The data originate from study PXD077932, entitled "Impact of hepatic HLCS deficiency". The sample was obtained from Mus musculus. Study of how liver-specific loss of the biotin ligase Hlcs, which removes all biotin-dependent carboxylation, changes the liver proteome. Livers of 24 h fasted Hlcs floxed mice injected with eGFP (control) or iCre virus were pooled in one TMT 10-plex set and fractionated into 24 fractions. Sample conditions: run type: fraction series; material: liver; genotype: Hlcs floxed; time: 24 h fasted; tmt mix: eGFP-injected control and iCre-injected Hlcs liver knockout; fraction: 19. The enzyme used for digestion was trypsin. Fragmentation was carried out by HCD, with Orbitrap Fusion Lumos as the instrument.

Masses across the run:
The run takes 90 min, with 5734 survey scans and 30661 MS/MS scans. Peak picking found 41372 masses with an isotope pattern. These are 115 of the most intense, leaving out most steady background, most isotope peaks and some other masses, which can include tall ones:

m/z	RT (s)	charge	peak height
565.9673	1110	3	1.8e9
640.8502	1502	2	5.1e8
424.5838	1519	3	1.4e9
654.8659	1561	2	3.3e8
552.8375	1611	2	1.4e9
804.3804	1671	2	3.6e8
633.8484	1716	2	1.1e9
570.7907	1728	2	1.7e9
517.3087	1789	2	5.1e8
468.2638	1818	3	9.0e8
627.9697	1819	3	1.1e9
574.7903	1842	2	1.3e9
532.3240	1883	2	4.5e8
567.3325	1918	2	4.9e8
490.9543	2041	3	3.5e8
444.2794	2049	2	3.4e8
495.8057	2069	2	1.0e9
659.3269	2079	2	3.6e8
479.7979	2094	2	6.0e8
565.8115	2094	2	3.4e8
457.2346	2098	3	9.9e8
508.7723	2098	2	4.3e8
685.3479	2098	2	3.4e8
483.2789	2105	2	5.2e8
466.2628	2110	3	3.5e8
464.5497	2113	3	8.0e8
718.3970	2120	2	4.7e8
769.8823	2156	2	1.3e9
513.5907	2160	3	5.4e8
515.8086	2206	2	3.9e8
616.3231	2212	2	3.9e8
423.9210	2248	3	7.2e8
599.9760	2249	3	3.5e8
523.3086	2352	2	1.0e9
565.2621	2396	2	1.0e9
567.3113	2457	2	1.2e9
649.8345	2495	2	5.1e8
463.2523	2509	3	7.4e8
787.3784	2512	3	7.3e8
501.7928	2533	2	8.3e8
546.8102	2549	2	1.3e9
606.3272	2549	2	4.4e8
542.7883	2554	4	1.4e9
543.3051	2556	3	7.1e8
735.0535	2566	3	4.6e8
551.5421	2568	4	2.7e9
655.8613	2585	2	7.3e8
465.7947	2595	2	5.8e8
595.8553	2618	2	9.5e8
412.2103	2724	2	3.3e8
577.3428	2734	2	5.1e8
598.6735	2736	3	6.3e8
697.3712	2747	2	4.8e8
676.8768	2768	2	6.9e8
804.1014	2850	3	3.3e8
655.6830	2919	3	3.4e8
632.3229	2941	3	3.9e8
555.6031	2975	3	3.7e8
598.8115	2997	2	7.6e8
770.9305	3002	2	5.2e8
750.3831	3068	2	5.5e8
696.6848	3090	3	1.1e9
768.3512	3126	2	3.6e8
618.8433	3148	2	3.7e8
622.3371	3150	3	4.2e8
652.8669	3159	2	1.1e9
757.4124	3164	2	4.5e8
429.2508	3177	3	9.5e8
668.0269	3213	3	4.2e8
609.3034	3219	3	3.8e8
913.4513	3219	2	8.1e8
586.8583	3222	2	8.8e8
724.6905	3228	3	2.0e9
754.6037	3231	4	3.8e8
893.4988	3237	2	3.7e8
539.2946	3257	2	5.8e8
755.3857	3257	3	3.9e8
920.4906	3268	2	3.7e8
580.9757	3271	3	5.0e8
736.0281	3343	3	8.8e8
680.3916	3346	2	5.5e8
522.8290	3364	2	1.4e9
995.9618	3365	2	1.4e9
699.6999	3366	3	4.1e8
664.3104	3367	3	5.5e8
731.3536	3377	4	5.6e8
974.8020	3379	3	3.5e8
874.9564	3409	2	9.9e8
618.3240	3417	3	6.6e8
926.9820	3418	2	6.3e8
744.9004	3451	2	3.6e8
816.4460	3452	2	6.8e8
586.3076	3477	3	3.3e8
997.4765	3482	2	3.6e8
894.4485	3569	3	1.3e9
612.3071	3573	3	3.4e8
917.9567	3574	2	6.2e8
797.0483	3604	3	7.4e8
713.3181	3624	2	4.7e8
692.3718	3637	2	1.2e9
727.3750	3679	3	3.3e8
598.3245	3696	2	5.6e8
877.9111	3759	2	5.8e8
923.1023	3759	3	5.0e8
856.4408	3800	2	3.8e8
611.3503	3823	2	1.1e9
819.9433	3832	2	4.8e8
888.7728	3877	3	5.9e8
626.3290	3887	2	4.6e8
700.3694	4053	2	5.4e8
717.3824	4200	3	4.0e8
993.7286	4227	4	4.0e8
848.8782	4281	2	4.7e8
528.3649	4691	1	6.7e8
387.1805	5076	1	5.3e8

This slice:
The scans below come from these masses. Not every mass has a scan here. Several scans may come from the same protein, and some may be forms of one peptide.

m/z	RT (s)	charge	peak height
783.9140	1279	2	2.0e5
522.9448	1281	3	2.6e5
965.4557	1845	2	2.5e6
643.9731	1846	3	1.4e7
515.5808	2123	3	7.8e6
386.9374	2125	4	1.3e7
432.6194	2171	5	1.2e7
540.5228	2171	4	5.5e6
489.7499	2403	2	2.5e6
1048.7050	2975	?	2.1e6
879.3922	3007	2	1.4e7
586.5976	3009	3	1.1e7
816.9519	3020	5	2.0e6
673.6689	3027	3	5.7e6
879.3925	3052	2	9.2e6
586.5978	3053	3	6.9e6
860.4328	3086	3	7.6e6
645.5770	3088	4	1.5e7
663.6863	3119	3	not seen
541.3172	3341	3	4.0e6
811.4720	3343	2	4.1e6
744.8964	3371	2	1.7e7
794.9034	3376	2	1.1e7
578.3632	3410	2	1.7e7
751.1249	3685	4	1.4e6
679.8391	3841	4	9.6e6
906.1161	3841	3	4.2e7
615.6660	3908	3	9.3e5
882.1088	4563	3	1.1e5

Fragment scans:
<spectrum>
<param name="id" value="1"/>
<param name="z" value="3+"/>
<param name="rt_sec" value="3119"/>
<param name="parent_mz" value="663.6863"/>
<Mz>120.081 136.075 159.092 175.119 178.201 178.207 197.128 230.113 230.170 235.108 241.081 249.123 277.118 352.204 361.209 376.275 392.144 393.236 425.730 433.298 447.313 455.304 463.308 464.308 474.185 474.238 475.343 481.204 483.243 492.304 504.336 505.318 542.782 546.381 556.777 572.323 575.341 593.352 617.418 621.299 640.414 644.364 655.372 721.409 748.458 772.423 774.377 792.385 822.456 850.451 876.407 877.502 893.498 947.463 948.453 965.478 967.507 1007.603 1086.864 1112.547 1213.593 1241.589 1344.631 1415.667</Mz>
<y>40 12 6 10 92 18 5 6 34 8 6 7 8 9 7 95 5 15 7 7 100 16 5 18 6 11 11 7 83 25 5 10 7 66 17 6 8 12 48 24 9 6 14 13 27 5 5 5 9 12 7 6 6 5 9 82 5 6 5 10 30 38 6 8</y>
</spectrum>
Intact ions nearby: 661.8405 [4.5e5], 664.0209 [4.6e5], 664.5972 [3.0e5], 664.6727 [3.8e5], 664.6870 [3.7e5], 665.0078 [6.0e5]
Explained peaks: y2 (447.31), y1 (376.28), b8^2+ (483.24), b8 (965.48), y3 (546.38), y4 (617.42), b2-NH3^2+ (120.08), b10 (1241.59), intact tag (230.17), a10 (1213.59), y5 (748.46), b4 (492.30), b10^2+ (621.30), a4 (464.31), b9^2+ (556.78), b3 (393.24), b6 (721.41), b7 (850.45), b5 (593.35), b8-H2O^2+ (474.24), b9 (1112.55), b6-H2O^2+ (352.20), a7 (822.46), b8-NH3 (948.45), b5-H2O (575.34), FE internal (277.12), b6^2+ (361.21), b7^2+ (425.73), FE-CO internal (249.12), TQ internal (230.11), y6 (877.50), TQED internal (474.19), b8-H2O (947.46), EDF internal (392.14)
Proposed sequence: RVHVTQEDFEMAVAK(+229.16) [99%]
Source protein: 26S proteasome regulatory subunit 8 (Psmc5, P62196)

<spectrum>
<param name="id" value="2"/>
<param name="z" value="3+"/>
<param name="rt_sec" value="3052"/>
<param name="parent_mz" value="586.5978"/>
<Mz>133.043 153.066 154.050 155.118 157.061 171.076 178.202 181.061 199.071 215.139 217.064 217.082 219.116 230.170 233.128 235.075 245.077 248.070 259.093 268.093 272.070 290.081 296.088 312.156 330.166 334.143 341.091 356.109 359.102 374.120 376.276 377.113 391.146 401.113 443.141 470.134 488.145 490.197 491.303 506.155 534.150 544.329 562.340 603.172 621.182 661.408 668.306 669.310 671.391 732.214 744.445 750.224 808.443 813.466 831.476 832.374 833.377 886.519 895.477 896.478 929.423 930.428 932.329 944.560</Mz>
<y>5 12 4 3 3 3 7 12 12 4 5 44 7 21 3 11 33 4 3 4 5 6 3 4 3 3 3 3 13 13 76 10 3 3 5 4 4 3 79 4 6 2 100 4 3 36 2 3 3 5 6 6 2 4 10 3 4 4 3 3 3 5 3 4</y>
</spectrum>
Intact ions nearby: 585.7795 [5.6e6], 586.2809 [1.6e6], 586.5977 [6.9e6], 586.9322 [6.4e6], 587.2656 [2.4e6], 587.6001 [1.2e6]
Explained peaks: y3 (562.34), y2 (491.30), y1 (376.28), a2 (217.08), y4 (661.41), b2 (245.08), intact tag (230.17), b3 (374.12), EC(+57.02)S-H2O internal (359.10), SM(+15.99) internal (235.08), y6-CH4SO (831.48), EC(+57.02)S internal (377.11), b4 (534.15), y5-CH4SO (744.45), b6 (750.22), EC(+57.02) internal (290.08), b6-H2O (732.21), immonium C(cam) (133.04), SM(+15.99)-H2O internal (217.06), EC(+57.02)-H2O internal (272.07), C(+57.02)S internal (248.07), a4 (506.16), b5-H2O (603.17), SEL-H2O internal (312.16), y7-CH4SO (944.56), C(+57.02)SEL internal (490.20), b3-H2O (356.11), y6 M+1 (896.48), b5 (621.18), SEL internal (330.17), SM(+15.99)V internal (334.14), b8-H2O (932.33), EE internal (259.09), y6 (895.48), y3-H2O (544.33), y5 (808.44)
Proposed sequence: DEEC(+57.02)SELSM(+15.99)VADK(+229.16) [99%]
Source protein: Major urinary protein 17 (Mup17, B5X0G2) (or a close relative)

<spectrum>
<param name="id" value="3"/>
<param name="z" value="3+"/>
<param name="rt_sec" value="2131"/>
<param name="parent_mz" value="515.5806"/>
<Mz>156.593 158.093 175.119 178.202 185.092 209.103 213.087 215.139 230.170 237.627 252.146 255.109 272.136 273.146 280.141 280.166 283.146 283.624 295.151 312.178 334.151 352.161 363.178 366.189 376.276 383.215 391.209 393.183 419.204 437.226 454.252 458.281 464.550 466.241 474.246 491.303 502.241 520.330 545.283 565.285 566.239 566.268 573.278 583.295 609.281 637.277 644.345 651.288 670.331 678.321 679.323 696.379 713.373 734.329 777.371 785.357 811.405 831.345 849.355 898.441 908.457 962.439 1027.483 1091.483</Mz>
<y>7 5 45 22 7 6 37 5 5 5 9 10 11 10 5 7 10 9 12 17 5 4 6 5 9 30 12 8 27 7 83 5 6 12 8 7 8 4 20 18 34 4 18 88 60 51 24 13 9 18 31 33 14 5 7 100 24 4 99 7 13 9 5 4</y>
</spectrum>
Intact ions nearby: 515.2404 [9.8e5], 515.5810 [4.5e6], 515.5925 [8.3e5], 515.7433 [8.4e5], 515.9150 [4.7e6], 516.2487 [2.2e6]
Explained peaks: b7-CH4SO (785.36), b7 (849.36), y5 (583.30), y4 (454.25), a5 (609.28), b5 (637.28), y1 (175.12), PD internal (213.09), b4 (566.24), y6 (696.38), y3 (383.22), b3 (419.20), y7 (811.41), y5-H2O (565.29), b5-CH4SO (573.28), y2 (312.18), y8 (908.46), a3 (391.21), y2-NH3 (295.15), b2 (272.14), b2-NH3 (255.11), y5-H2O^2+ (283.15), b8 (962.44), b4^2+ (283.62), b6-CH4SO (670.33), b4-CH4SO (502.24), y2^2+ (156.59), PD-CO internal (185.09), y4-NH3 (437.23), b8-CH4SO (898.44), AH internal (209.10), y3-NH3 (366.19), y1-NH3 (158.09), b9-CH4SO (1027.48), b6 (734.33), AAH internal (280.14), b9 (1091.48), y5-NH3 (566.27), b7-H2O (831.35)
Proposed sequence: DRFM(+15.99)APDIEAAHR [99%]
Source protein: Histidine ammonia-lyase (Hal, P35492)

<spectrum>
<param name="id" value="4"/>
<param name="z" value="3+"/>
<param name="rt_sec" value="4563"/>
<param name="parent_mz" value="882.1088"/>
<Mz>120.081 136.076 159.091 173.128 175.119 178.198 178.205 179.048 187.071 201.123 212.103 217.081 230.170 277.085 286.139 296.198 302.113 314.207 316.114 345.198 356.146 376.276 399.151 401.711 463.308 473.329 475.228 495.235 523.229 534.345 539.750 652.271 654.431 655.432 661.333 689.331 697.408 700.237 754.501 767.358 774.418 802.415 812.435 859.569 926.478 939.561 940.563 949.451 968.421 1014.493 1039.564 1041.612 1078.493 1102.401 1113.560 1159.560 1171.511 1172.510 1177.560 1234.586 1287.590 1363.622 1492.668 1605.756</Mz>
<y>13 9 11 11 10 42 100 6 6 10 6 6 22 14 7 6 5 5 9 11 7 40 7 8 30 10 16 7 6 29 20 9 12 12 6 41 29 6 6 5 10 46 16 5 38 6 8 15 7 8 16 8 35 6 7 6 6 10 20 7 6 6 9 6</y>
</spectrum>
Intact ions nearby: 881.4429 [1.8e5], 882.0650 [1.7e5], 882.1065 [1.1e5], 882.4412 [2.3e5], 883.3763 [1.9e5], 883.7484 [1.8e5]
Explained peaks: b5 (802.42), b4 (689.33), y1 (376.28), y6 (926.48), b7 (1078.49), y2 (463.31), y3 (534.35), y4 (697.41), intact tag (230.17), b8 (1177.56), y7 (1039.56), y5 (812.44), b6 (949.45), M(+15.99)E internal (277.09), b1 (345.20), a5 (774.42), immonium Y (136.08), GEE internal (316.11), b11 (1492.67), b7-CH4SO (1014.49), b8-CH4SO (1113.56), EVG internal (286.14), b9 (1234.59), b12 (1605.76), SE internal (217.08), GE internal (187.07), b8-H2O (1159.56), b10 (1363.62), a4 (661.33)
Proposed sequence: (+229.16)-N(+0.98)SEQIM(+15.99)EVGEELINDYASK(+229.16) [98%]
Source protein: ER membrane protein complex subunit 2 (Emc2, Q9CRD2)

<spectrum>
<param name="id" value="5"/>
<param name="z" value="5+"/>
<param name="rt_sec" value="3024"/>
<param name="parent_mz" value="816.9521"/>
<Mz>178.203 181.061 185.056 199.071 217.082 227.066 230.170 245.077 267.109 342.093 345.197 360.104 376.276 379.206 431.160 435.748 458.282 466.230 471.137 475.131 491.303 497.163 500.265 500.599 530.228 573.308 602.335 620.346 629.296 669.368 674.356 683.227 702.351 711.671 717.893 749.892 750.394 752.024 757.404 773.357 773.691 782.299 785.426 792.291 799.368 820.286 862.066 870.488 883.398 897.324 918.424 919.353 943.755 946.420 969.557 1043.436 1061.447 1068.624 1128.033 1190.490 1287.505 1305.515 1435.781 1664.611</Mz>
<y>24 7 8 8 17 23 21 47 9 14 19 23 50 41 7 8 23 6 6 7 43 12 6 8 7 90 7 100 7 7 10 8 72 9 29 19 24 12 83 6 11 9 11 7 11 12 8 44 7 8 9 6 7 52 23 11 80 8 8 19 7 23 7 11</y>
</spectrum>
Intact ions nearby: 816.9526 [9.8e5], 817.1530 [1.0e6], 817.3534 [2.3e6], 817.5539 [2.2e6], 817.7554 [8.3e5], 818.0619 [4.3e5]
Explained peaks: y3 (620.35), b3 (573.31), y4 (757.40), b7 (1061.45), b4 (702.35), b6 (946.42), y1 (376.28), DE internal (245.08), y5 (870.49), y2 (491.30), y4^2+ (379.21), y11-CH4SO^2+ (717.89), y11^2+ M+1 (750.39), b2 (458.28), DE-H2O internal (227.07), b9 (1305.52), y6 (969.56), DED internal (360.10), intact tag (230.17), b1 (345.20), b8 (1190.49), y11^2+ (749.89), DE-CO internal (217.08), DED-H2O internal (342.09), HEDD internal (497.16), y18^3+ M+1 (773.69), b12 (1664.61), b7-H2O (1043.44), b5-H2O (799.37), a4 (674.36), a6 (918.42), EH internal (267.11), y7 (1068.62), y11^3+ M+1 (500.60), y5^2+ (435.75), b9-H2O (1287.51), y3-H2O (602.34), PGM(+15.99)EV internal (530.23), DEDD internal (475.13), PGM(+15.99)EVV internal (629.30), PGM(+15.99)E internal (431.16), y18^3+ (773.36), y11^3+ (500.27)
Proposed sequence: (+229.16)-DLDEDEDEDEDDVGEHEDDHPGM(+15.99)EVVLHEDK(+229.16) [98%]
Source protein: 116 kDa U5 small nuclear ribonucleoprotein component (Eftud2, O08810)

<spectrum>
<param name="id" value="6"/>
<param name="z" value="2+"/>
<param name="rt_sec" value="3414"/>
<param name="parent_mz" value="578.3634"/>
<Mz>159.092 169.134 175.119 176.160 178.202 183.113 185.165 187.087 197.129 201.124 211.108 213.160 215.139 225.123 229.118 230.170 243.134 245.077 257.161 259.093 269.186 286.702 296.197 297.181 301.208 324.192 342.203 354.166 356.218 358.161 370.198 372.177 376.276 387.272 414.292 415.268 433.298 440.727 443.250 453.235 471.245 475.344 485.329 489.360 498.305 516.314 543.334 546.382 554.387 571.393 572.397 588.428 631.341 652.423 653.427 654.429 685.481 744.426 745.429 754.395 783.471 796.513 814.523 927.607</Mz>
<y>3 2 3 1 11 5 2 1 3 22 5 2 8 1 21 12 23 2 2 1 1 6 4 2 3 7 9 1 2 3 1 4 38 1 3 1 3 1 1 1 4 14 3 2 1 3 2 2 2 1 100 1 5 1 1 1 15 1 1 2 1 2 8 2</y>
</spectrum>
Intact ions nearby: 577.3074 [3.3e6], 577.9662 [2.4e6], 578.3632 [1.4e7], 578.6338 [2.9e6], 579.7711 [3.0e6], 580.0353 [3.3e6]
Explained peaks: y3 (572.40), y1 (376.28), IE internal (243.13), a2 (201.12), b2 (229.12), y4 (685.48), y2 (475.34), intact tag (230.17), b3 (342.20), y5 (814.52), IE-CO internal (215.14), b3-H2O (324.19), b2-H2O (211.11), b4 (471.25), PV internal (197.13), y6 (927.61), PV-CO internal (169.13), y5-H2O (796.51), VI internal (213.16), VI-CO internal (185.17), y3-H2O (554.39), IEL internal (356.22), IE-H2O internal (225.12), b4-H2O (453.24), a4 (443.25)
Proposed sequence: EVIELPVK(+229.16) [99%]
Source protein: 26S proteasome regulatory subunit 8 (Psmc5, P62196)

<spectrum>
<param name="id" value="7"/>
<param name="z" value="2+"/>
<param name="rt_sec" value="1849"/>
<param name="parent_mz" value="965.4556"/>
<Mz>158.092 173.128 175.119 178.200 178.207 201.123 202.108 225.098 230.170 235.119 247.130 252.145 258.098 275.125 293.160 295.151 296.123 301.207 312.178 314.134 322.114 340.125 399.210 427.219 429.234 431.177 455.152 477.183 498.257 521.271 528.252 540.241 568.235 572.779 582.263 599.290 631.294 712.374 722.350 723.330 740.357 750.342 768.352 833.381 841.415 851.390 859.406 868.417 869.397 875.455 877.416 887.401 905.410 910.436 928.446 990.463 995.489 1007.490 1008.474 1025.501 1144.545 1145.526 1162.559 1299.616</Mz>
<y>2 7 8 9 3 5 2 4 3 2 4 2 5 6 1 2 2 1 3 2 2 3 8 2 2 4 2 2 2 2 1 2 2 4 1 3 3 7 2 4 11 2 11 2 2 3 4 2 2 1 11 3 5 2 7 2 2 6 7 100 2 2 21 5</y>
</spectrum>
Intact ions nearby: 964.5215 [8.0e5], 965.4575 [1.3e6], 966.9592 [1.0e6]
Explained peaks: y9 (1025.50), y10 (1162.56), a7 (740.36), a8 (877.42), b7 (768.35), y1 (175.12), y3 (399.21), y8 (928.45), a2 (173.13), y6 (712.37), y9-NH3 (1008.47), HH internal (275.13), y9-H2O (1007.49), b2 (201.12), b8 (905.41), y11 (1299.62), HH-CO internal (247.13), y10-H2O^2+ (572.78), LDSD internal (431.18), SH internal (225.10), y5 (599.29), SDH internal (340.13), b8-H2O (887.40), b6 (631.29), y2 (312.18), b7-H2O (750.34), HP internal (235.12), y10-H2O (1144.55), PSE internal (314.13), y7 (841.42), PSEI internal (427.22), PSE-H2O internal (296.12), DSDH internal (455.15), b4 (429.23), y2-NH3 (295.15), b16-H2O^2+ (869.40), b5-H2O (498.26), y8-H2O (910.44), SDHH internal (477.18), y10-NH3 (1145.53), SDH-H2O internal (322.11), y1-NH3 (158.09), y4 (528.25), y5-NH3 (582.26)
Proposed sequence: SLLDSDHHPSEIAESHR [99%]
Source protein: Histidine ammonia-lyase (Hal, P35492)

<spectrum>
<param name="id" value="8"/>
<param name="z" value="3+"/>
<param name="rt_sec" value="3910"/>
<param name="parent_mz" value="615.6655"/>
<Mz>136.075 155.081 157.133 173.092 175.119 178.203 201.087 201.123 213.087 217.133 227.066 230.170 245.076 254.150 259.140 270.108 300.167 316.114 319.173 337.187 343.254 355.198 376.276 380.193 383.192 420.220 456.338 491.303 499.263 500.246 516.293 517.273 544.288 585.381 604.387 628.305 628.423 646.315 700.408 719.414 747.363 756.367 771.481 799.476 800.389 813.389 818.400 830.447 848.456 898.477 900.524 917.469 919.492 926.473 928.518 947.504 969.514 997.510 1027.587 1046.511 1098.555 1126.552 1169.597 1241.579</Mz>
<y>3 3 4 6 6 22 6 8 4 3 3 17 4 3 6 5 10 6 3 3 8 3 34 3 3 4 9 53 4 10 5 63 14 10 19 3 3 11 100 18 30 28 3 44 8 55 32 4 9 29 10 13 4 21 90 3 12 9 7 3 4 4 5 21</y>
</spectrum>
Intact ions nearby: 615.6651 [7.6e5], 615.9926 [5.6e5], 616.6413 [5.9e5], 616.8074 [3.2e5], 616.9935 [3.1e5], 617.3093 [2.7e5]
Explained peaks: b4 (700.41), b6 (928.52), y5 (517.27), b5 (799.48), y8 (818.40), y7 (747.36), intact tag (230.17), y9 (917.47), y6 (646.32), a6 (900.52), y5-NH3 (500.25), b3 (585.38), b2 (456.34), b1 (343.25), y8-H2O (800.39), b7 (1027.59), AT internal (173.09), y1 (175.12), y5^2+ (259.14), ED internal (245.08), y5-H2O (499.26), y4 (420.22), y10 (1046.51), a5 (771.48), y3 (319.17), AT-H2O internal (155.08), y6-H2O (628.31), ED-H2O internal (227.07)
Proposed sequence: (+229.16)-LLEDVEVATEPTGSR [99%]
Source protein: Immunoglobulin-binding protein 1 (Igbp1, Q61249)

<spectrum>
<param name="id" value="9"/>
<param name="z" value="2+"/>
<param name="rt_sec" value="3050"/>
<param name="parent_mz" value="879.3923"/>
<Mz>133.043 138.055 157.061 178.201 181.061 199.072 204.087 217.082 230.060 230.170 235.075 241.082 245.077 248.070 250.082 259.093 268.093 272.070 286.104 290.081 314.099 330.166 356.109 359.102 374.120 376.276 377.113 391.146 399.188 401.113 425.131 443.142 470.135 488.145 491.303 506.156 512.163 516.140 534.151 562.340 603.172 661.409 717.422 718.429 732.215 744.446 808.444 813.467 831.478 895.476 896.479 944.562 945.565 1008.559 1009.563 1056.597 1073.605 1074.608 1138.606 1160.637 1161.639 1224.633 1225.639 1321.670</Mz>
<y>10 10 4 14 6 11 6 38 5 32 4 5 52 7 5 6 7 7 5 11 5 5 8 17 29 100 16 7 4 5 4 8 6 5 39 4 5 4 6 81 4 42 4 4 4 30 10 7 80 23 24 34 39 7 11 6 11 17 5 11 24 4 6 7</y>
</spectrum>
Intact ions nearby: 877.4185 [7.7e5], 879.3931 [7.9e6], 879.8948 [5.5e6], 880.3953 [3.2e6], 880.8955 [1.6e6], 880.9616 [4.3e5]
The same neutral mass as scan 2, in a different charge state and at about the same time. The peaks in common include scan 2's b3, b4, y1, y2, y3, y4, y5 and y6.
Explained peaks: y1 (376.28), y3 (562.34), y6-CH4SO (831.48), b2 (245.08), y4 (661.41), y2 (491.30), y7-CH4SO M+1 (945.57), a2 (217.08), y7-CH4SO (944.56), intact tag (230.17), y5-CH4SO (744.45), b3 (374.12), y6 M+1 (896.48), y6 (895.48), EC(+57.02)S-H2O internal (359.10), EC(+57.02)S internal (377.11), y9-CH4SO (1160.64), EC(+57.02) internal (290.08), y8-CH4SO (1073.61), y5 (808.44), immonium C(cam) (133.04), b3-H2O (356.11), EC(+57.02)-H2O internal (272.07), y7 (1008.56), C(+57.02)S internal (248.07), b4 (534.15), EE internal (259.09), EE-H2O internal (241.08), C(+57.02)S-H2O internal (230.06), SEL internal (330.17), SM(+15.99) internal (235.08), b5-H2O (603.17), b6-H2O (732.22), b4-H2O (516.14), a4 (506.16), y9 (1224.63)
Proposed sequence: DEEC(+57.02)SELSM(+15.99)VADK(+229.16) [99%]
Source protein: Major urinary protein 17 (Mup17, B5X0G2) (or a close relative)

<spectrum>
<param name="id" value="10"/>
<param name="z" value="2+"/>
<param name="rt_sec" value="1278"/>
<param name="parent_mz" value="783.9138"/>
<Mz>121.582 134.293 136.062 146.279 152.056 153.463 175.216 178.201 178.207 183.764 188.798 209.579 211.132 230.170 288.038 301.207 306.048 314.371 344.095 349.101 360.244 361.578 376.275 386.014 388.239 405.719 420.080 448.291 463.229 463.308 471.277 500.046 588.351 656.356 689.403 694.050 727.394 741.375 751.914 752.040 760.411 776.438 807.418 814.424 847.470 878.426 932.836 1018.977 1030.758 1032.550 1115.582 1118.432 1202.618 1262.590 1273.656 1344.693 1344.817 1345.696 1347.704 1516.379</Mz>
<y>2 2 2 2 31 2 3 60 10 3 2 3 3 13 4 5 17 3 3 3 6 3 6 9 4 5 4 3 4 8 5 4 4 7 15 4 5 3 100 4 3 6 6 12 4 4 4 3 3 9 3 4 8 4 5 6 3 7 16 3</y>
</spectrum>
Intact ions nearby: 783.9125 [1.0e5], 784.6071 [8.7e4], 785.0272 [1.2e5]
Explained peaks: prec-CH4SO^2+ (751.91), y4 (689.40), intact tag (230.17), b7-CH4SO (814.42), y8 (1032.55), y2 (463.31), y10-CH4SO (1202.62), b5-CH4SO (656.36), y5 (776.44), y1 (376.28), a2 (360.24), b1 (301.21), b6-CH4SO (727.39), b3-CH4SO (471.28), b7 (878.43), y6 (847.47), b2 (388.24)
Proposed sequence: (+229.16)-ASM(+15.99)GQASPESK(+229.16) [90%]
Source protein: Plexin domain-containing protein 2 (Plxdc2, Q9DC11)

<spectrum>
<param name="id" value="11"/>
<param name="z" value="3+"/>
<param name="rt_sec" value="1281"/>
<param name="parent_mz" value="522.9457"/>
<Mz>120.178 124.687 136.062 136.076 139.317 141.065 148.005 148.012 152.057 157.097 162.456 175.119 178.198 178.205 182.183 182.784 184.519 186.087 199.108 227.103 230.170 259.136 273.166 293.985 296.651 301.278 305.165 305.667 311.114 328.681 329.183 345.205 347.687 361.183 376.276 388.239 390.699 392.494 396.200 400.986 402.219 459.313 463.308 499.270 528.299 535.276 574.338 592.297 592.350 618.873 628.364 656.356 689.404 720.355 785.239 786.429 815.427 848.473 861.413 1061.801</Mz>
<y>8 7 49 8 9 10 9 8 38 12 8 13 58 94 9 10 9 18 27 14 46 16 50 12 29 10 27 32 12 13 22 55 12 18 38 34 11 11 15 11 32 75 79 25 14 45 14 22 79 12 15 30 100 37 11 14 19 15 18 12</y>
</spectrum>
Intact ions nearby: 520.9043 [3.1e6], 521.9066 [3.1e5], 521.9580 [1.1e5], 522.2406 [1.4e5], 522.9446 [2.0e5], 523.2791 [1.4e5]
Same neutral mass as scan 10, in a different charge state and at about the same time. Shared peaks include scan 10's b2, y1, y2 and y4.
Explained peaks: y4 (689.40), y2 (463.31), y3 (592.35), y4^2+ (345.21), intact tag (230.17), b3 (535.28), y1 (376.28), b5 (720.36), b2 (388.24), b5-CH4SO (656.36), b4 (592.30), b4-CH4SO (528.30), y3-H2O (574.34)
Proposed sequence: (+229.16)-ASM(+15.99)GQASPESK(+229.16) [99%]
Source protein: Plexin domain-containing protein 2 (Plxdc2, Q9DC11)

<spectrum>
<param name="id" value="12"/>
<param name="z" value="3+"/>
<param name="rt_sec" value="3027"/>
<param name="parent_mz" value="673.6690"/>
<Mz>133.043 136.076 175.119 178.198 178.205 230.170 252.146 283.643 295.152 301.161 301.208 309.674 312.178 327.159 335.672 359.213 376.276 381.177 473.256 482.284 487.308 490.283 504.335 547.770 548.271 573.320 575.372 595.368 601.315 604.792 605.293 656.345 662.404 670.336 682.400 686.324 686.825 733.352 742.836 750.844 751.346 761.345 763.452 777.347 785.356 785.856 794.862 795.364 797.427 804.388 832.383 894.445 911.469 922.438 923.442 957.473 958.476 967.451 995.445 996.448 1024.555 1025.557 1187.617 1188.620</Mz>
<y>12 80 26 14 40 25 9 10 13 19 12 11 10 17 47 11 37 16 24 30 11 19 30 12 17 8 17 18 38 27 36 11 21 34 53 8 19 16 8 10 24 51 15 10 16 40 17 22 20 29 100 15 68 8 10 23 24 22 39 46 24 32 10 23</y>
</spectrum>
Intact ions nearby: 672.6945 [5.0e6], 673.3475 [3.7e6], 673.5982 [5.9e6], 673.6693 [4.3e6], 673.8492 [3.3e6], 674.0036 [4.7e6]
Explained peaks: b5 (832.38), immonium Y (136.08), y8 (911.47), y6 (682.40), b4 (761.35), b6 M+1 (996.45), b6 (995.45), b3 (601.32), y4 (482.28), a5 (804.39), y1 (175.12), intact tag (230.17), y9 (1024.56), b2 (473.26), a6 (967.45), y7 (797.43), y5 (595.37), a4 (733.35), y8-NH3 (894.45), y2-NH3 (295.15), immonium C(cam) (133.04), b1 (359.21), y2 (312.18), y10 (1187.62), a3 (573.32)
Proposed sequence: (+229.16)-ENQC(+57.02)AYINDSIGLHR [99%]
Source protein: Cysteine dioxygenase type 1 (Cdo1, P60334)
Probable second peptide in the scan: (+229.16)-APEEVSDHNYESIQVTSAQK(+229.16)/4 at m/z 673.35, with y1 (376.28), y2 (504.34), y3 (575.37), b4 (656.35), y4 (662.40), y5 (763.45), b7 (957.47)

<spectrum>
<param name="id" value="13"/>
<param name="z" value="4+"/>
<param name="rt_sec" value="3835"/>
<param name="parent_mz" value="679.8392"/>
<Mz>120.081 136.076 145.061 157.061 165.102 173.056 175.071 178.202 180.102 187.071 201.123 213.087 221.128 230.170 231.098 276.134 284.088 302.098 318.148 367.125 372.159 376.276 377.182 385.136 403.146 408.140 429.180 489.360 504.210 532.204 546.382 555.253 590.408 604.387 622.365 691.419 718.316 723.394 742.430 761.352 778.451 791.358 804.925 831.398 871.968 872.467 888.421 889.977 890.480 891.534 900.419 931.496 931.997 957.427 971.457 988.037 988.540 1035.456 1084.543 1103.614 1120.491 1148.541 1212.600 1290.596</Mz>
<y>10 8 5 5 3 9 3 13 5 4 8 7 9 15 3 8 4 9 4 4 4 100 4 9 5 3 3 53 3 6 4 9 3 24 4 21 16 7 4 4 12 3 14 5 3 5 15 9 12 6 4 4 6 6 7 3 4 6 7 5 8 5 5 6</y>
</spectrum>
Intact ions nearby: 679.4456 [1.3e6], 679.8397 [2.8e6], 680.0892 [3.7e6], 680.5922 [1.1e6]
Explained peaks: y1 (376.28), y2 (489.36), y3 (604.39), y4 (691.42), intact tag (230.17), y12^2+ (804.93), y5 (778.45), y14^2+ M+1 (890.48), immonium F (120.08), b4-H2O (385.14), b3 (302.10), y14^2+ (889.98), b2 (173.06), immonium Y (136.08), LS internal (201.12), FQ internal (276.13), y11^2+ (723.39), PD internal (213.09), y6 (891.53), b5-H2O (532.20), b4 (403.15), y8 (1103.61), a2 (145.06), SS-H2O internal (157.06), TFQ internal (377.18), b3-H2O (284.09), LM(+15.99)G internal (318.15), GE internal (187.07), b7 (791.36), ET internal (231.10), SS internal (175.07)
Proposed sequence: DGETFQLM(+15.99)GLYGREPDLSSDIK(+229.16) [99%]
Source protein: Major urinary protein 17 (Mup17, B5X0G2) (or a close relative)

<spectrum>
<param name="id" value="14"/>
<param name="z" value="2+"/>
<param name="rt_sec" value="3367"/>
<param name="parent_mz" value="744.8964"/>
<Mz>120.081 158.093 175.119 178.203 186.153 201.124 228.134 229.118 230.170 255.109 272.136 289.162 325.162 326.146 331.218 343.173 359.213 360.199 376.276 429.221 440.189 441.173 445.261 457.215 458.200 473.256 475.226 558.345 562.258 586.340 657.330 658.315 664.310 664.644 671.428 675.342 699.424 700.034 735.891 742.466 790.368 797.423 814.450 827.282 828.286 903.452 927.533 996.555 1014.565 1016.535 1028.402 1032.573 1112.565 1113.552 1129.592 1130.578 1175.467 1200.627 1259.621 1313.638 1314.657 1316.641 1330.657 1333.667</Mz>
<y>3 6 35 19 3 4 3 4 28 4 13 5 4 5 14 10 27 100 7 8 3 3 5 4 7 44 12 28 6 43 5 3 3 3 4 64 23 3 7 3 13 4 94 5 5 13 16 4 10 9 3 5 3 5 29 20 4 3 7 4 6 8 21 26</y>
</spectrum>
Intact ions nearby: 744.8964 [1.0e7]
Explained peaks: y3 (360.20), b5 (814.45), y6 (675.34), b2 (473.26), b3 (586.34), y1 (175.12), b8 (1129.59), intact tag (230.17), a3 (558.35), b1 (359.21), b4 (699.42), y10 (1130.58), b6 (927.53), a1 (331.22), y2-NH3 (272.14), y7 (790.37), y8 (903.45), y4 (475.23), b7 (1014.57), y3-NH3 (343.17), y9 (1016.54), prec-H2O^2+ (735.89), y4-NH3 (458.20), y1-NH3 (158.09), y5 (562.26), y10-NH3 (1113.55), a2 (445.26), y6-H2O (657.33), y2 (289.16), y4-H2O (457.22), b5-NH3 (797.42), LS internal (201.12), b7-H2O (996.56), a4 (671.43), ID internal (229.12), y6-NH3 (658.32), b8-NH3 (1112.57), NI internal (228.13), b9 (1200.63)
Proposed sequence: (+229.16)-ENIIDLSN(+0.98)ANR [99%]
Source protein: Major urinary protein 17 (Mup17, B5X0G2) (or a close relative)

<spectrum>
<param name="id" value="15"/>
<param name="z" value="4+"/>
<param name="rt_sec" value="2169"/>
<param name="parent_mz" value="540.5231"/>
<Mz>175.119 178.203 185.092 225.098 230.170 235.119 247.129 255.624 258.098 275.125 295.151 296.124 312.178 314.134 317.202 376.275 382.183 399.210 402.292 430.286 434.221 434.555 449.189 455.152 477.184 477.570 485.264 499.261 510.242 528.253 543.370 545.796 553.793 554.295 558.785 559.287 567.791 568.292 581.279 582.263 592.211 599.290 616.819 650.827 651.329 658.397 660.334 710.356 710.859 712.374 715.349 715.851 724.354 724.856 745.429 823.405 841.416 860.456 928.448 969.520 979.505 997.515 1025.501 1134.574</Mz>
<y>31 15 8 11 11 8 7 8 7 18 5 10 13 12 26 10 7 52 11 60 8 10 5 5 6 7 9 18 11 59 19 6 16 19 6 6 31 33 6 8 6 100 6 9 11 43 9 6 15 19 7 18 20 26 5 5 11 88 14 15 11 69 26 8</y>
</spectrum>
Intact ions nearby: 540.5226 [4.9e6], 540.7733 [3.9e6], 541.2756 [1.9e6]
Against scan 7, the neutral mass is about 229.17 Da heavier. Recurring here: scan 7's y2, y3, y4, y5, y6, y7, y8 and y9. Moved by the same mass: scan 7's b2 to 430.29, b4 to 658.40, b6 to 860.46, b7 to 997.52, b8 to 1134.57.
Explained peaks: y5 (599.29), b6 (860.46), b7 (997.52), b2 (430.29), y4 (528.25), y3 (399.21), b4 (658.40), b8^2+ M+1 (568.29), y1 (175.12), b8^2+ (567.79), b1 (317.20), b11^2+ M+1 (724.86), y9 (1025.50), b11^2+ (724.35), b3 (543.37), y6 (712.37), b7^2+ (499.26), HH internal (275.13), a7 (969.52), y8 (928.45), y2 (312.18), PSE internal (314.13), a2 (402.29), y4-H2O (510.24), y7 (841.42), b10-H2O^2+ M+1 (651.33), intact tag (230.17), SH internal (225.10), b7-H2O (979.51), PSE-H2O internal (296.12), b10-H2O^2+ (650.83), PS internal (185.09), y4-H2O^2+ (255.62), y5-NH3 (582.26), HP internal (235.12), b8 (1134.57), HH-CO internal (247.13), y3-NH3 (382.18), b11-H2O^2+ (715.35), SDHH internal (477.18), b8-H2O^2+ M+1 (559.29), y5-H2O (581.28), b8-H2O^2+ (558.79), y2-NH3 (295.15), DSDH internal (455.15), y7-H2O (823.41), b5 (745.43)
Proposed sequence: (+229.16)-SLLDSDHHPSEIAESHR [99%]
Source protein: Histidine ammonia-lyase (Hal, P35492)

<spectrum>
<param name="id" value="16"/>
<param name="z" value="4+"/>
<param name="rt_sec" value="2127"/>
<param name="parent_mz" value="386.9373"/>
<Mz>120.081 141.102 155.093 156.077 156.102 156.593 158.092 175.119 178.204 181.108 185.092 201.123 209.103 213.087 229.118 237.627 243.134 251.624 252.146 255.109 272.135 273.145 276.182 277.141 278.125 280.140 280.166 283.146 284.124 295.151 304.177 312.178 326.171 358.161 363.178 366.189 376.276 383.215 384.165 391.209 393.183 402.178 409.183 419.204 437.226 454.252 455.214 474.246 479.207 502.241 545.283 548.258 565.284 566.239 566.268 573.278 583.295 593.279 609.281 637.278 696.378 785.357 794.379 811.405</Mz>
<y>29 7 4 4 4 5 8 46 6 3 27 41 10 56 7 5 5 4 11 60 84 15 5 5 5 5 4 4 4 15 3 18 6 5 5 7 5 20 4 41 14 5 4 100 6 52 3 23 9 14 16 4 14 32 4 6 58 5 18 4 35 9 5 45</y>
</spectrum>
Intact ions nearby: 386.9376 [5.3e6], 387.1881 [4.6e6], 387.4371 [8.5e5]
The same neutral mass as scan 3, at another charge and at about the same time. Recurring here: scan 3's y1, y2, y2^2+, y3, y4, y5, y6 and y7.
Explained peaks: b3 (419.20), b2 (272.14), b2-NH3 (255.11), y5 (583.30), PD internal (213.09), y4 (454.25), y1 (175.12), y7 (811.41), a3 (391.21), DI-CO internal (201.12), y6 (696.38), b4 (566.24), immonium F (120.08), PD-CO internal (185.09), y3 (383.22), y2 (312.18), a5 (609.28), y2-NH3 (295.15), y5-H2O (565.28), b4-CH4SO (502.24), AH internal (209.10), b7-CH4SO (785.36), y1-NH3 (158.09), y3-NH3 (366.19), DI internal (229.12), y4-NH3 (437.23), PDI internal (326.17), b5-CH4SO (573.28), b3-NH3 (402.18), RF-CO internal (276.18), y2^2+ (156.59), DIE internal (358.16), AAH internal (280.14), IE internal (243.13), y7-NH3 (794.38), b5 (637.28), y5-H2O^2+ (283.15), EAAH internal (409.18), APD internal (284.12), y5-NH3 (566.27), AH-CO internal (181.11), PDIE internal (455.21), RF internal (304.18)
Proposed sequence: DRFM(+15.99)APDIEAAHR [99%]
Source protein: Histidine ammonia-lyase (Hal, P35492)

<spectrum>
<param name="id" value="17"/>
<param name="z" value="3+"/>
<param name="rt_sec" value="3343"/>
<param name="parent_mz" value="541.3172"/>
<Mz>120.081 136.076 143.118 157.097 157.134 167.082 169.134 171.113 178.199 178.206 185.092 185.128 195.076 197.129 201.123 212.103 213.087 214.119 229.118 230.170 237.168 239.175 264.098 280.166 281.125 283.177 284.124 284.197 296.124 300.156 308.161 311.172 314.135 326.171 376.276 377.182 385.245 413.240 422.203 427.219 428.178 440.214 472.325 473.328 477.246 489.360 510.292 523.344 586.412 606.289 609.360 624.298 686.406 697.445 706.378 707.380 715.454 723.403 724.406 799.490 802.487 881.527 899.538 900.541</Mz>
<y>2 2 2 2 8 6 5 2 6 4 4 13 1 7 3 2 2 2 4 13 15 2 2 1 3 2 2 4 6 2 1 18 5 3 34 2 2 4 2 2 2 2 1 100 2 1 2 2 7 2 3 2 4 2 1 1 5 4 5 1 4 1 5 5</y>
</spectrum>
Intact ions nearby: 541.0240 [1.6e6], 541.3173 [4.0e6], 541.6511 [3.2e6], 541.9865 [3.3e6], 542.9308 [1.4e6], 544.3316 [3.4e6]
Explained peaks: y2 (473.33), y1 (376.28), PVN internal (311.17), y2^2+ (237.17), intact tag (230.17), b2 (185.13), a2 (157.13), y3 (586.41), PV internal (197.13), PSE-H2O internal (296.12), PS-H2O internal (167.08), PV-CO internal (169.13), y6 M+1 (900.54), PSE internal (314.14), y4 (715.45), y6 (899.54), b7 (723.40), b4 (413.24), b3 (284.20), VE internal (229.12), PS internal (185.09), y5 (802.49), VEP internal (326.17), b6 (609.36), VE-CO internal (201.12), PS-CO internal (157.10), b5 (510.29), y4-H2O (697.45), EPVN internal (440.21), PSEL internal (427.22), AV-CO internal (143.12), AV internal (171.11), PVNPSE internal (624.30), AVE internal (300.16), a4 (385.25), NPSE internal (428.18), VN internal (214.12), NP internal (212.10), VEP-H2O internal (308.16), b7-NH3 (706.38), y6-H2O (881.53)
Proposed sequence: IAVEPVNPSELPK(+229.16) [99%]
Source protein: 116 kDa U5 small nuclear ribonucleoprotein component (Eftud2, O08810)

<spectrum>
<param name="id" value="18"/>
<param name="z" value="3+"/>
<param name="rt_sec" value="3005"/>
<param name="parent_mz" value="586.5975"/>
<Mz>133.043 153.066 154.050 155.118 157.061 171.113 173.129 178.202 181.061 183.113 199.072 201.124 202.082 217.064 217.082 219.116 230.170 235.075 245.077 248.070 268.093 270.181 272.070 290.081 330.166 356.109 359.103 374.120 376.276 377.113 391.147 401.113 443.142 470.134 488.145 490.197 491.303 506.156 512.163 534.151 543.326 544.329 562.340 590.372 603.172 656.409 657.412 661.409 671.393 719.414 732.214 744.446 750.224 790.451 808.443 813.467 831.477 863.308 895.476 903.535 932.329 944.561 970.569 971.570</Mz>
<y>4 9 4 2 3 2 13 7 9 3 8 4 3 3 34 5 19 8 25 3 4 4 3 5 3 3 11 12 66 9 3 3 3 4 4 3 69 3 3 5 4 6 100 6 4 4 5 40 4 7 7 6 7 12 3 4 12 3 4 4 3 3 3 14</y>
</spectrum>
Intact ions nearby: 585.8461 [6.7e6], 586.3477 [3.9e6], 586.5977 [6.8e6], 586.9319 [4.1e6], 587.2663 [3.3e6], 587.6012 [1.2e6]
The same neutral mass as scan 9, in a different charge state. The peaks in common include that scan's b3, b4, y1, y2, y3, y4, y5 and y6.
Explained peaks: y3 (562.34), y2 (491.30), y1 (376.28), y4 (661.41), a2 (217.08), b2 (245.08), intact tag (230.17), LS-CO internal (173.13), y6-CH4SO (831.48), b3 (374.12), EC(+57.02)S-H2O internal (359.10), EC(+57.02)S internal (377.11), SM(+15.99) internal (235.08), b6 (750.22), b6-H2O (732.21), y3-H2O (544.33), y5-CH4SO (744.45), EC(+57.02) internal (290.08), b4 (534.15), y6 (895.48), b5-H2O (603.17), LS internal (201.12), immonium C(cam) (133.04), EC(+57.02)-H2O internal (272.07), y7-CH4SO (944.56), SEL internal (330.17), b8-H2O (932.33), b7 (863.31), C(+57.02)SEL internal (490.20), C(+57.02)S internal (248.07), y5 (808.44), b3-H2O (356.11), a4 (506.16), SM(+15.99)-H2O internal (217.06), LS-H2O internal (183.11), VA internal (171.11)
Proposed sequence: DEEC(+57.02)SELSM(+15.99)VADK(+229.16) [99%]
Source protein: Major urinary protein 17 (Mup17, B5X0G2) (or a close relative)

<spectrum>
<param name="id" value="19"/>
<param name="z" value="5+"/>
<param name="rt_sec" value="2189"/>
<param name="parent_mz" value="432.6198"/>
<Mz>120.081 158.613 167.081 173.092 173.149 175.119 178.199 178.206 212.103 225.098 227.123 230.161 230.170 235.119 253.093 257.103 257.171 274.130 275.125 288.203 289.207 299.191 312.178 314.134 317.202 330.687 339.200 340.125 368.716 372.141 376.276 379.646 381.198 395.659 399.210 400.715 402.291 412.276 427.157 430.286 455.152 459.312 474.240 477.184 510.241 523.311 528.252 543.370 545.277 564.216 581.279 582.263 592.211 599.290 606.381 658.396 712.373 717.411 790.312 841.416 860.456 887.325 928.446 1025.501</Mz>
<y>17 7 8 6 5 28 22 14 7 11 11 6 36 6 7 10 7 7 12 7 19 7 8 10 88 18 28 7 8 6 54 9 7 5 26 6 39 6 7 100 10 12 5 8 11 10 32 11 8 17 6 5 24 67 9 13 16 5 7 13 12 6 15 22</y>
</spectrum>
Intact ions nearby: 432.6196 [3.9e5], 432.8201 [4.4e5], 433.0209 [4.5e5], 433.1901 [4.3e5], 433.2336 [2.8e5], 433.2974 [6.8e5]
The same neutral mass as scan 15, at another charge and at about the same time. Shared peaks include scan 15's y2, y3, y4, y5, y6, y7, y8 and y9.
Explained peaks: b2 (430.29), b1 (317.20), y5 (599.29), a2 (402.29), intact tag (230.17), y4 (528.25), y1 (175.12), y3 (399.21), y9 (1025.50), a1 (289.21), y6 (712.37), y8 (928.45), y7 (841.42), b4 (658.40), HH internal (275.13), b6 (860.46), y4-H2O (510.24), SH internal (225.10), b3 (543.37), DSDH internal (455.15), PSE internal (314.13), SDHH internal (477.18), y2 (312.18), SDH internal (340.13), DH internal (253.09), y3-H2O (381.20), y5-H2O (581.28), b2-H2O (412.28), HP internal (235.12), y5-NH3 (582.26)
Proposed sequence: (+229.16)-SLLDSDHHPSEIAESHR [99%]
Source protein: Histidine ammonia-lyase (Hal, P35492)

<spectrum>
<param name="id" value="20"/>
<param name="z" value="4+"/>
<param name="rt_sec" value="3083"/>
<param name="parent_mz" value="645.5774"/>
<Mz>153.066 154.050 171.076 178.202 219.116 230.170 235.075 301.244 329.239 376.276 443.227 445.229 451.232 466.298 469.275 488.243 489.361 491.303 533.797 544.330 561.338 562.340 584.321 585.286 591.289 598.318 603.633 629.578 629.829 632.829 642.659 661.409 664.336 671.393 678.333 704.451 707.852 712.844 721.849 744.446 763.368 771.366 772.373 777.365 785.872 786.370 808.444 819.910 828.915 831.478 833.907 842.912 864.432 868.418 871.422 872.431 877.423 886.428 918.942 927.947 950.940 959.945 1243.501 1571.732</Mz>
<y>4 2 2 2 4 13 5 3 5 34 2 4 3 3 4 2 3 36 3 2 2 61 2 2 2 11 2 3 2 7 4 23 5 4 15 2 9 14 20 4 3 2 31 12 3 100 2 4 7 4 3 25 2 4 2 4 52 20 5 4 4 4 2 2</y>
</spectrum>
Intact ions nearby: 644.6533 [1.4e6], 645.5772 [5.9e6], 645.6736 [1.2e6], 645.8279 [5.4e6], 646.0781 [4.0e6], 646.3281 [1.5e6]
Compared with scan 2, this peptide measures about 821.51 Da heavier. Shared peaks include scan 2's y1, y2, y3, y4 and y5. Moved by the same mass: that scan's b6 to 1571.73 (b11 here).
Explained peaks: b11^2+ (786.37), y3 (562.34), b13-H2O^2+ (877.42), y2 (491.30), y1 (376.28), b12^2+ (842.91), y4 (661.41), b10^2+ (721.85), b13^2+ (886.43), b9^2+ (678.33), b10-H2O^2+ (712.84), intact tag (230.17), b11-H2O^2+ (777.37), b8^2+ (598.32), b1 (329.24), SM(+15.99) internal (235.08), b14-H2O^2+ (950.94), b14^2+ (959.95), b6^2+ (469.28), y5-CH4SO (744.45), y6-CH4SO (831.48), prec-CH4SO^4+ (629.58), b12-H2O^2+ (833.91), b7^2+ (533.80), a1 (301.24), b2 (466.30), y5 (808.44), b11 (1571.73), prec-CH4SO^4+ M+1 (629.83), b13^3+ (591.29), y3-H2O (544.33)
Proposed sequence: (+229.16)-VHTVRDEEC(+57.02)SELSM(+15.99)VADK(+229.16) [99%]
Source protein: Major urinary protein 17 (Mup17, B5X0G2)

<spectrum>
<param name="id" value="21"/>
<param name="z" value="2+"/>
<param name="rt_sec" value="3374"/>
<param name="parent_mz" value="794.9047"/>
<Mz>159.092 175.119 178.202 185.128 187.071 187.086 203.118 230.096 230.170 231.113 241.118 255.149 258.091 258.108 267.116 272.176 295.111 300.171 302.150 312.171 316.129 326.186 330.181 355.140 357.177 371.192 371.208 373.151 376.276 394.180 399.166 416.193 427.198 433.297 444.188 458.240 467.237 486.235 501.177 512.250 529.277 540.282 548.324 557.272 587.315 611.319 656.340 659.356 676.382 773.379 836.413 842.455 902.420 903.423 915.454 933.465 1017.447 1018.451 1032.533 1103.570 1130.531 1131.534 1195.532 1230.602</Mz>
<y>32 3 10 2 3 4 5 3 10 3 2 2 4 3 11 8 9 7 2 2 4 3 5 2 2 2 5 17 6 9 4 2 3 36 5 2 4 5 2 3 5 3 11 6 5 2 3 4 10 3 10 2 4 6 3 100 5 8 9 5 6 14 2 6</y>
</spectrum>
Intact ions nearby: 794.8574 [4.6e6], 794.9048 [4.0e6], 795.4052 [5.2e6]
Explained peaks: y6 (933.47), y2 (433.30), immonium W (159.09), b3 (373.15), y3 (548.32), y5 (836.41), intact tag (230.17), y4 (676.38), y7 (1032.53), WL-CO internal (272.18), WL internal (300.17), b5 (557.27), y1 (376.28), a5 (529.28), b4 (486.24), WLA internal (371.21), y8 (1103.57), y4-NH3 (659.36), PC(+57.02) internal (258.09), y6^2+ (467.24), EW internal (316.13), y6-H2O (915.45), b2 (187.07), b6 (656.34), PC(+57.02)-CO internal (230.10), PC(+57.02)QD internal (501.18), b3-H2O (355.14), a4 (458.24), LA internal (185.13)
Proposed sequence: GEWLAVPC(+57.02)QDGK(+229.16) [99%]
Source protein: Histidine ammonia-lyase (Hal, P35492)

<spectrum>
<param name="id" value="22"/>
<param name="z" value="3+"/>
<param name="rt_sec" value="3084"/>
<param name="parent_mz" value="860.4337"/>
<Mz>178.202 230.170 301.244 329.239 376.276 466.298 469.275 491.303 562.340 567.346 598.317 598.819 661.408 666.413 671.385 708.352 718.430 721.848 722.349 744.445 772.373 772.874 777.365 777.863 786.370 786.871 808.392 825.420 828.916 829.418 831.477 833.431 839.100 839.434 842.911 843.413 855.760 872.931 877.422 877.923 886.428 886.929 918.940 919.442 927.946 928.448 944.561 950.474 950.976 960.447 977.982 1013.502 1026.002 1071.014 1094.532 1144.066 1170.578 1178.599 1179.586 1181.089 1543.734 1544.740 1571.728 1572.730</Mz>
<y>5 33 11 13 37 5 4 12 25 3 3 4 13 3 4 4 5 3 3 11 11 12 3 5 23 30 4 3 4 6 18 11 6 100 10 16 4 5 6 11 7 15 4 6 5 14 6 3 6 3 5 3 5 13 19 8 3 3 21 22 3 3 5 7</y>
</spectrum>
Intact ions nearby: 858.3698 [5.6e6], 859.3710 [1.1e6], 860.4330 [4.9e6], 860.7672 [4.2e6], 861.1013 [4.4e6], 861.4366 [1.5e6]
The same neutral mass as scan 20, at another charge and at about the same time. The peaks in common include scan 20's b11, b11^2+, b12^2+, b13^2+, y1, y2, y3 and y4.
Explained peaks: y1 (376.28), intact tag (230.17), b11^2+ M+1 (786.87), y3 (562.34), b11^2+ (786.37), y6-CH4SO (831.48), b12^2+ M+1 (843.41), b13^2+ M+1 (886.93), y4 (661.41), b1 (329.24), y2 (491.30), a1 (301.24), y5-CH4SO (744.45), b13-NH3^2+ (877.92), b12^2+ (842.91), b13^2+ (886.43), b11 M+1 (1572.73), y7-CH4SO (944.56), prec-CH4SO^3+ (839.10), b13-H2O^2+ (877.42), b2 (466.30), b11 (1571.73), b11-NH3^2+ (777.86), b6^2+ (469.28), b8^2+ M+1 (598.82), a11 M+1 (1544.74), b10^2+ M+1 (722.35), b11-H2O^2+ (777.37), b10^2+ (721.85), b8^2+ (598.32), a11 (1543.73), b4 (666.41), b8-NH3 (1178.60), b3 (567.35)
Proposed sequence: (+229.16)-VHTVRDEEC(+57.02)SELSM(+15.99)VADK(+229.16) [99%]
Source protein: Major urinary protein 17 (Mup17, B5X0G2)

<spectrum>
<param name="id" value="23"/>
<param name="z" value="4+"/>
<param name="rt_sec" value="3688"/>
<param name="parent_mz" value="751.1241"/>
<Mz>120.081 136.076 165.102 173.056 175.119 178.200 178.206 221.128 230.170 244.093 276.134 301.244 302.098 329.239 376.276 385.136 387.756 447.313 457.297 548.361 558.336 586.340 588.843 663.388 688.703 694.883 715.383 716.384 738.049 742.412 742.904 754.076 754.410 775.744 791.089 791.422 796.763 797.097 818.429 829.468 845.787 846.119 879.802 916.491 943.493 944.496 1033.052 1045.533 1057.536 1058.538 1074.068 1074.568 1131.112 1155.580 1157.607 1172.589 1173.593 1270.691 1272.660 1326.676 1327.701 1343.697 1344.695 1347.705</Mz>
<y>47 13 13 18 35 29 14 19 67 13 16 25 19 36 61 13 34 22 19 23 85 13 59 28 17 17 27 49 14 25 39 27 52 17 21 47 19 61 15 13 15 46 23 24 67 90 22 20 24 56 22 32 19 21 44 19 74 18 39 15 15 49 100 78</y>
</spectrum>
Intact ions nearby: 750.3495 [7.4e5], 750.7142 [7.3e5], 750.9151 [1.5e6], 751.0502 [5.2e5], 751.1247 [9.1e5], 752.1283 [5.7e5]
Explained peaks: intact tag (230.17), y8^2+ (588.84), immonium F (120.08), y1 (175.12), y4^2+ (387.76), b3 (302.10), b2 (173.06), y16^3+ (688.70), y10^2+ (694.88), immonium Y (136.08), b4-H2O (385.14)
Proposed sequence: DGETFQLM(+15.99)GLYGREPDLSSDIK(+229.16)ER [85%]
Source protein: Major urinary protein 17 (Mup17, B5X0G2) (or a close relative)

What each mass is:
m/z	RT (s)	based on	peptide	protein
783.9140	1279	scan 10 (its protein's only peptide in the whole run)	(+229.16)-ASM(+15.99)GQASPESK(+229.16)	Plxdc2 (rests on one peptide)
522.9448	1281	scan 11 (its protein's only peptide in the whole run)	(+229.16)-ASM(+15.99)GQASPESK(+229.16)	Plxdc2 (rests on one peptide)
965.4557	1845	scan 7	SLLDSDHHPSEIAESHR	Hal
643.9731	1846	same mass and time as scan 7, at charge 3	SLLDSDHHPSEIAESHR	Hal
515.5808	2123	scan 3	DRFM(+15.99)APDIEAAHR	Hal
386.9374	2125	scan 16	DRFM(+15.99)APDIEAAHR	Hal
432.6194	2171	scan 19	(+229.16)-SLLDSDHHPSEIAESHR	Hal
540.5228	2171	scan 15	(+229.16)-SLLDSDHHPSEIAESHR	Hal
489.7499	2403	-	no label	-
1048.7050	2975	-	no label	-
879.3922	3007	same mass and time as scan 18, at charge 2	DEEC(+57.02)SELSM(+15.99)VADK(+229.16)	Mup17 (or a close relative)
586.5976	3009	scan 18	DEEC(+57.02)SELSM(+15.99)VADK(+229.16)	Mup17 (or a close relative)
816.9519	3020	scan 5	(+229.16)-DLDEDEDEDEDDVGEHEDDHPGM(+15.99)EVVLHEDK(+229.16)	Eftud2
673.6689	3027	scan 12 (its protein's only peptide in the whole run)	(+229.16)-ENQC(+57.02)AYINDSIGLHR	Cdo1 (rests on one peptide)
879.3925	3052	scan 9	DEEC(+57.02)SELSM(+15.99)VADK(+229.16)	Mup17 (or a close relative)
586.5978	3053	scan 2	DEEC(+57.02)SELSM(+15.99)VADK(+229.16)	Mup17 (or a close relative)
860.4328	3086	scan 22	(+229.16)-VHTVRDEEC(+57.02)SELSM(+15.99)VADK(+229.16)	Mup17
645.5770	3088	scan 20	(+229.16)-VHTVRDEEC(+57.02)SELSM(+15.99)VADK(+229.16)	Mup17
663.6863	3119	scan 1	RVHVTQEDFEMAVAK(+229.16)	Psmc5
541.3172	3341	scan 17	IAVEPVNPSELPK(+229.16)	Eftud2
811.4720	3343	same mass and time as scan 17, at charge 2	IAVEPVNPSELPK(+229.16)	Eftud2
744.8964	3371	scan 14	(+229.16)-ENIIDLSN(+0.98)ANR	Mup17 (or a close relative)
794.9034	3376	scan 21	GEWLAVPC(+57.02)QDGK(+229.16)	Hal
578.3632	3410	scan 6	EVIELPVK(+229.16)	Psmc5
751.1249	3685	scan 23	DGETFQLM(+15.99)GLYGREPDLSSDIK(+229.16)ER	Mup17 (or a close relative)
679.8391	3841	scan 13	DGETFQLM(+15.99)GLYGREPDLSSDIK(+229.16)	Mup17 (or a close relative)
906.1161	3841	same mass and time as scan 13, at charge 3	DGETFQLM(+15.99)GLYGREPDLSSDIK(+229.16)	Mup17 (or a close relative)
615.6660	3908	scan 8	(+229.16)-LLEDVEVATEPTGSR	Igbp1
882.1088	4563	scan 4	(+229.16)-N(+0.98)SEQIM(+15.99)EVGEELINDYASK(+229.16)	Emc2

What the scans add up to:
- Scans 1 and 6: 2 peptides of 26S proteasome regulatory subunit 8 (Psmc5, P62196). These scans cover residues 163-170 and 375-389 of its 406 residues.
- Scans 2, 9, 13, 14, 18, 20, 22 and 23: 5 peptides of Major urinary protein 17 (Mup17, B5X0G2). These scans cover residues 74-91, 128-151 and 164-174 of its 180 residues. 4 of the peptides could also come from a close relative.
- Scans 3, 7, 15, 16, 19 and 21: 3 peptides of Histidine ammonia-lyase (Hal, P35492). These scans cover residues 10-21, 370-386 and 593-605 of its 657 residues.
- Scans 5 and 17: 2 peptides of 116 kDa U5 small nuclear ribonucleoprotein component (Eftud2, O08810). These scans cover residues 32-62 and 589-601 of its 971 residues.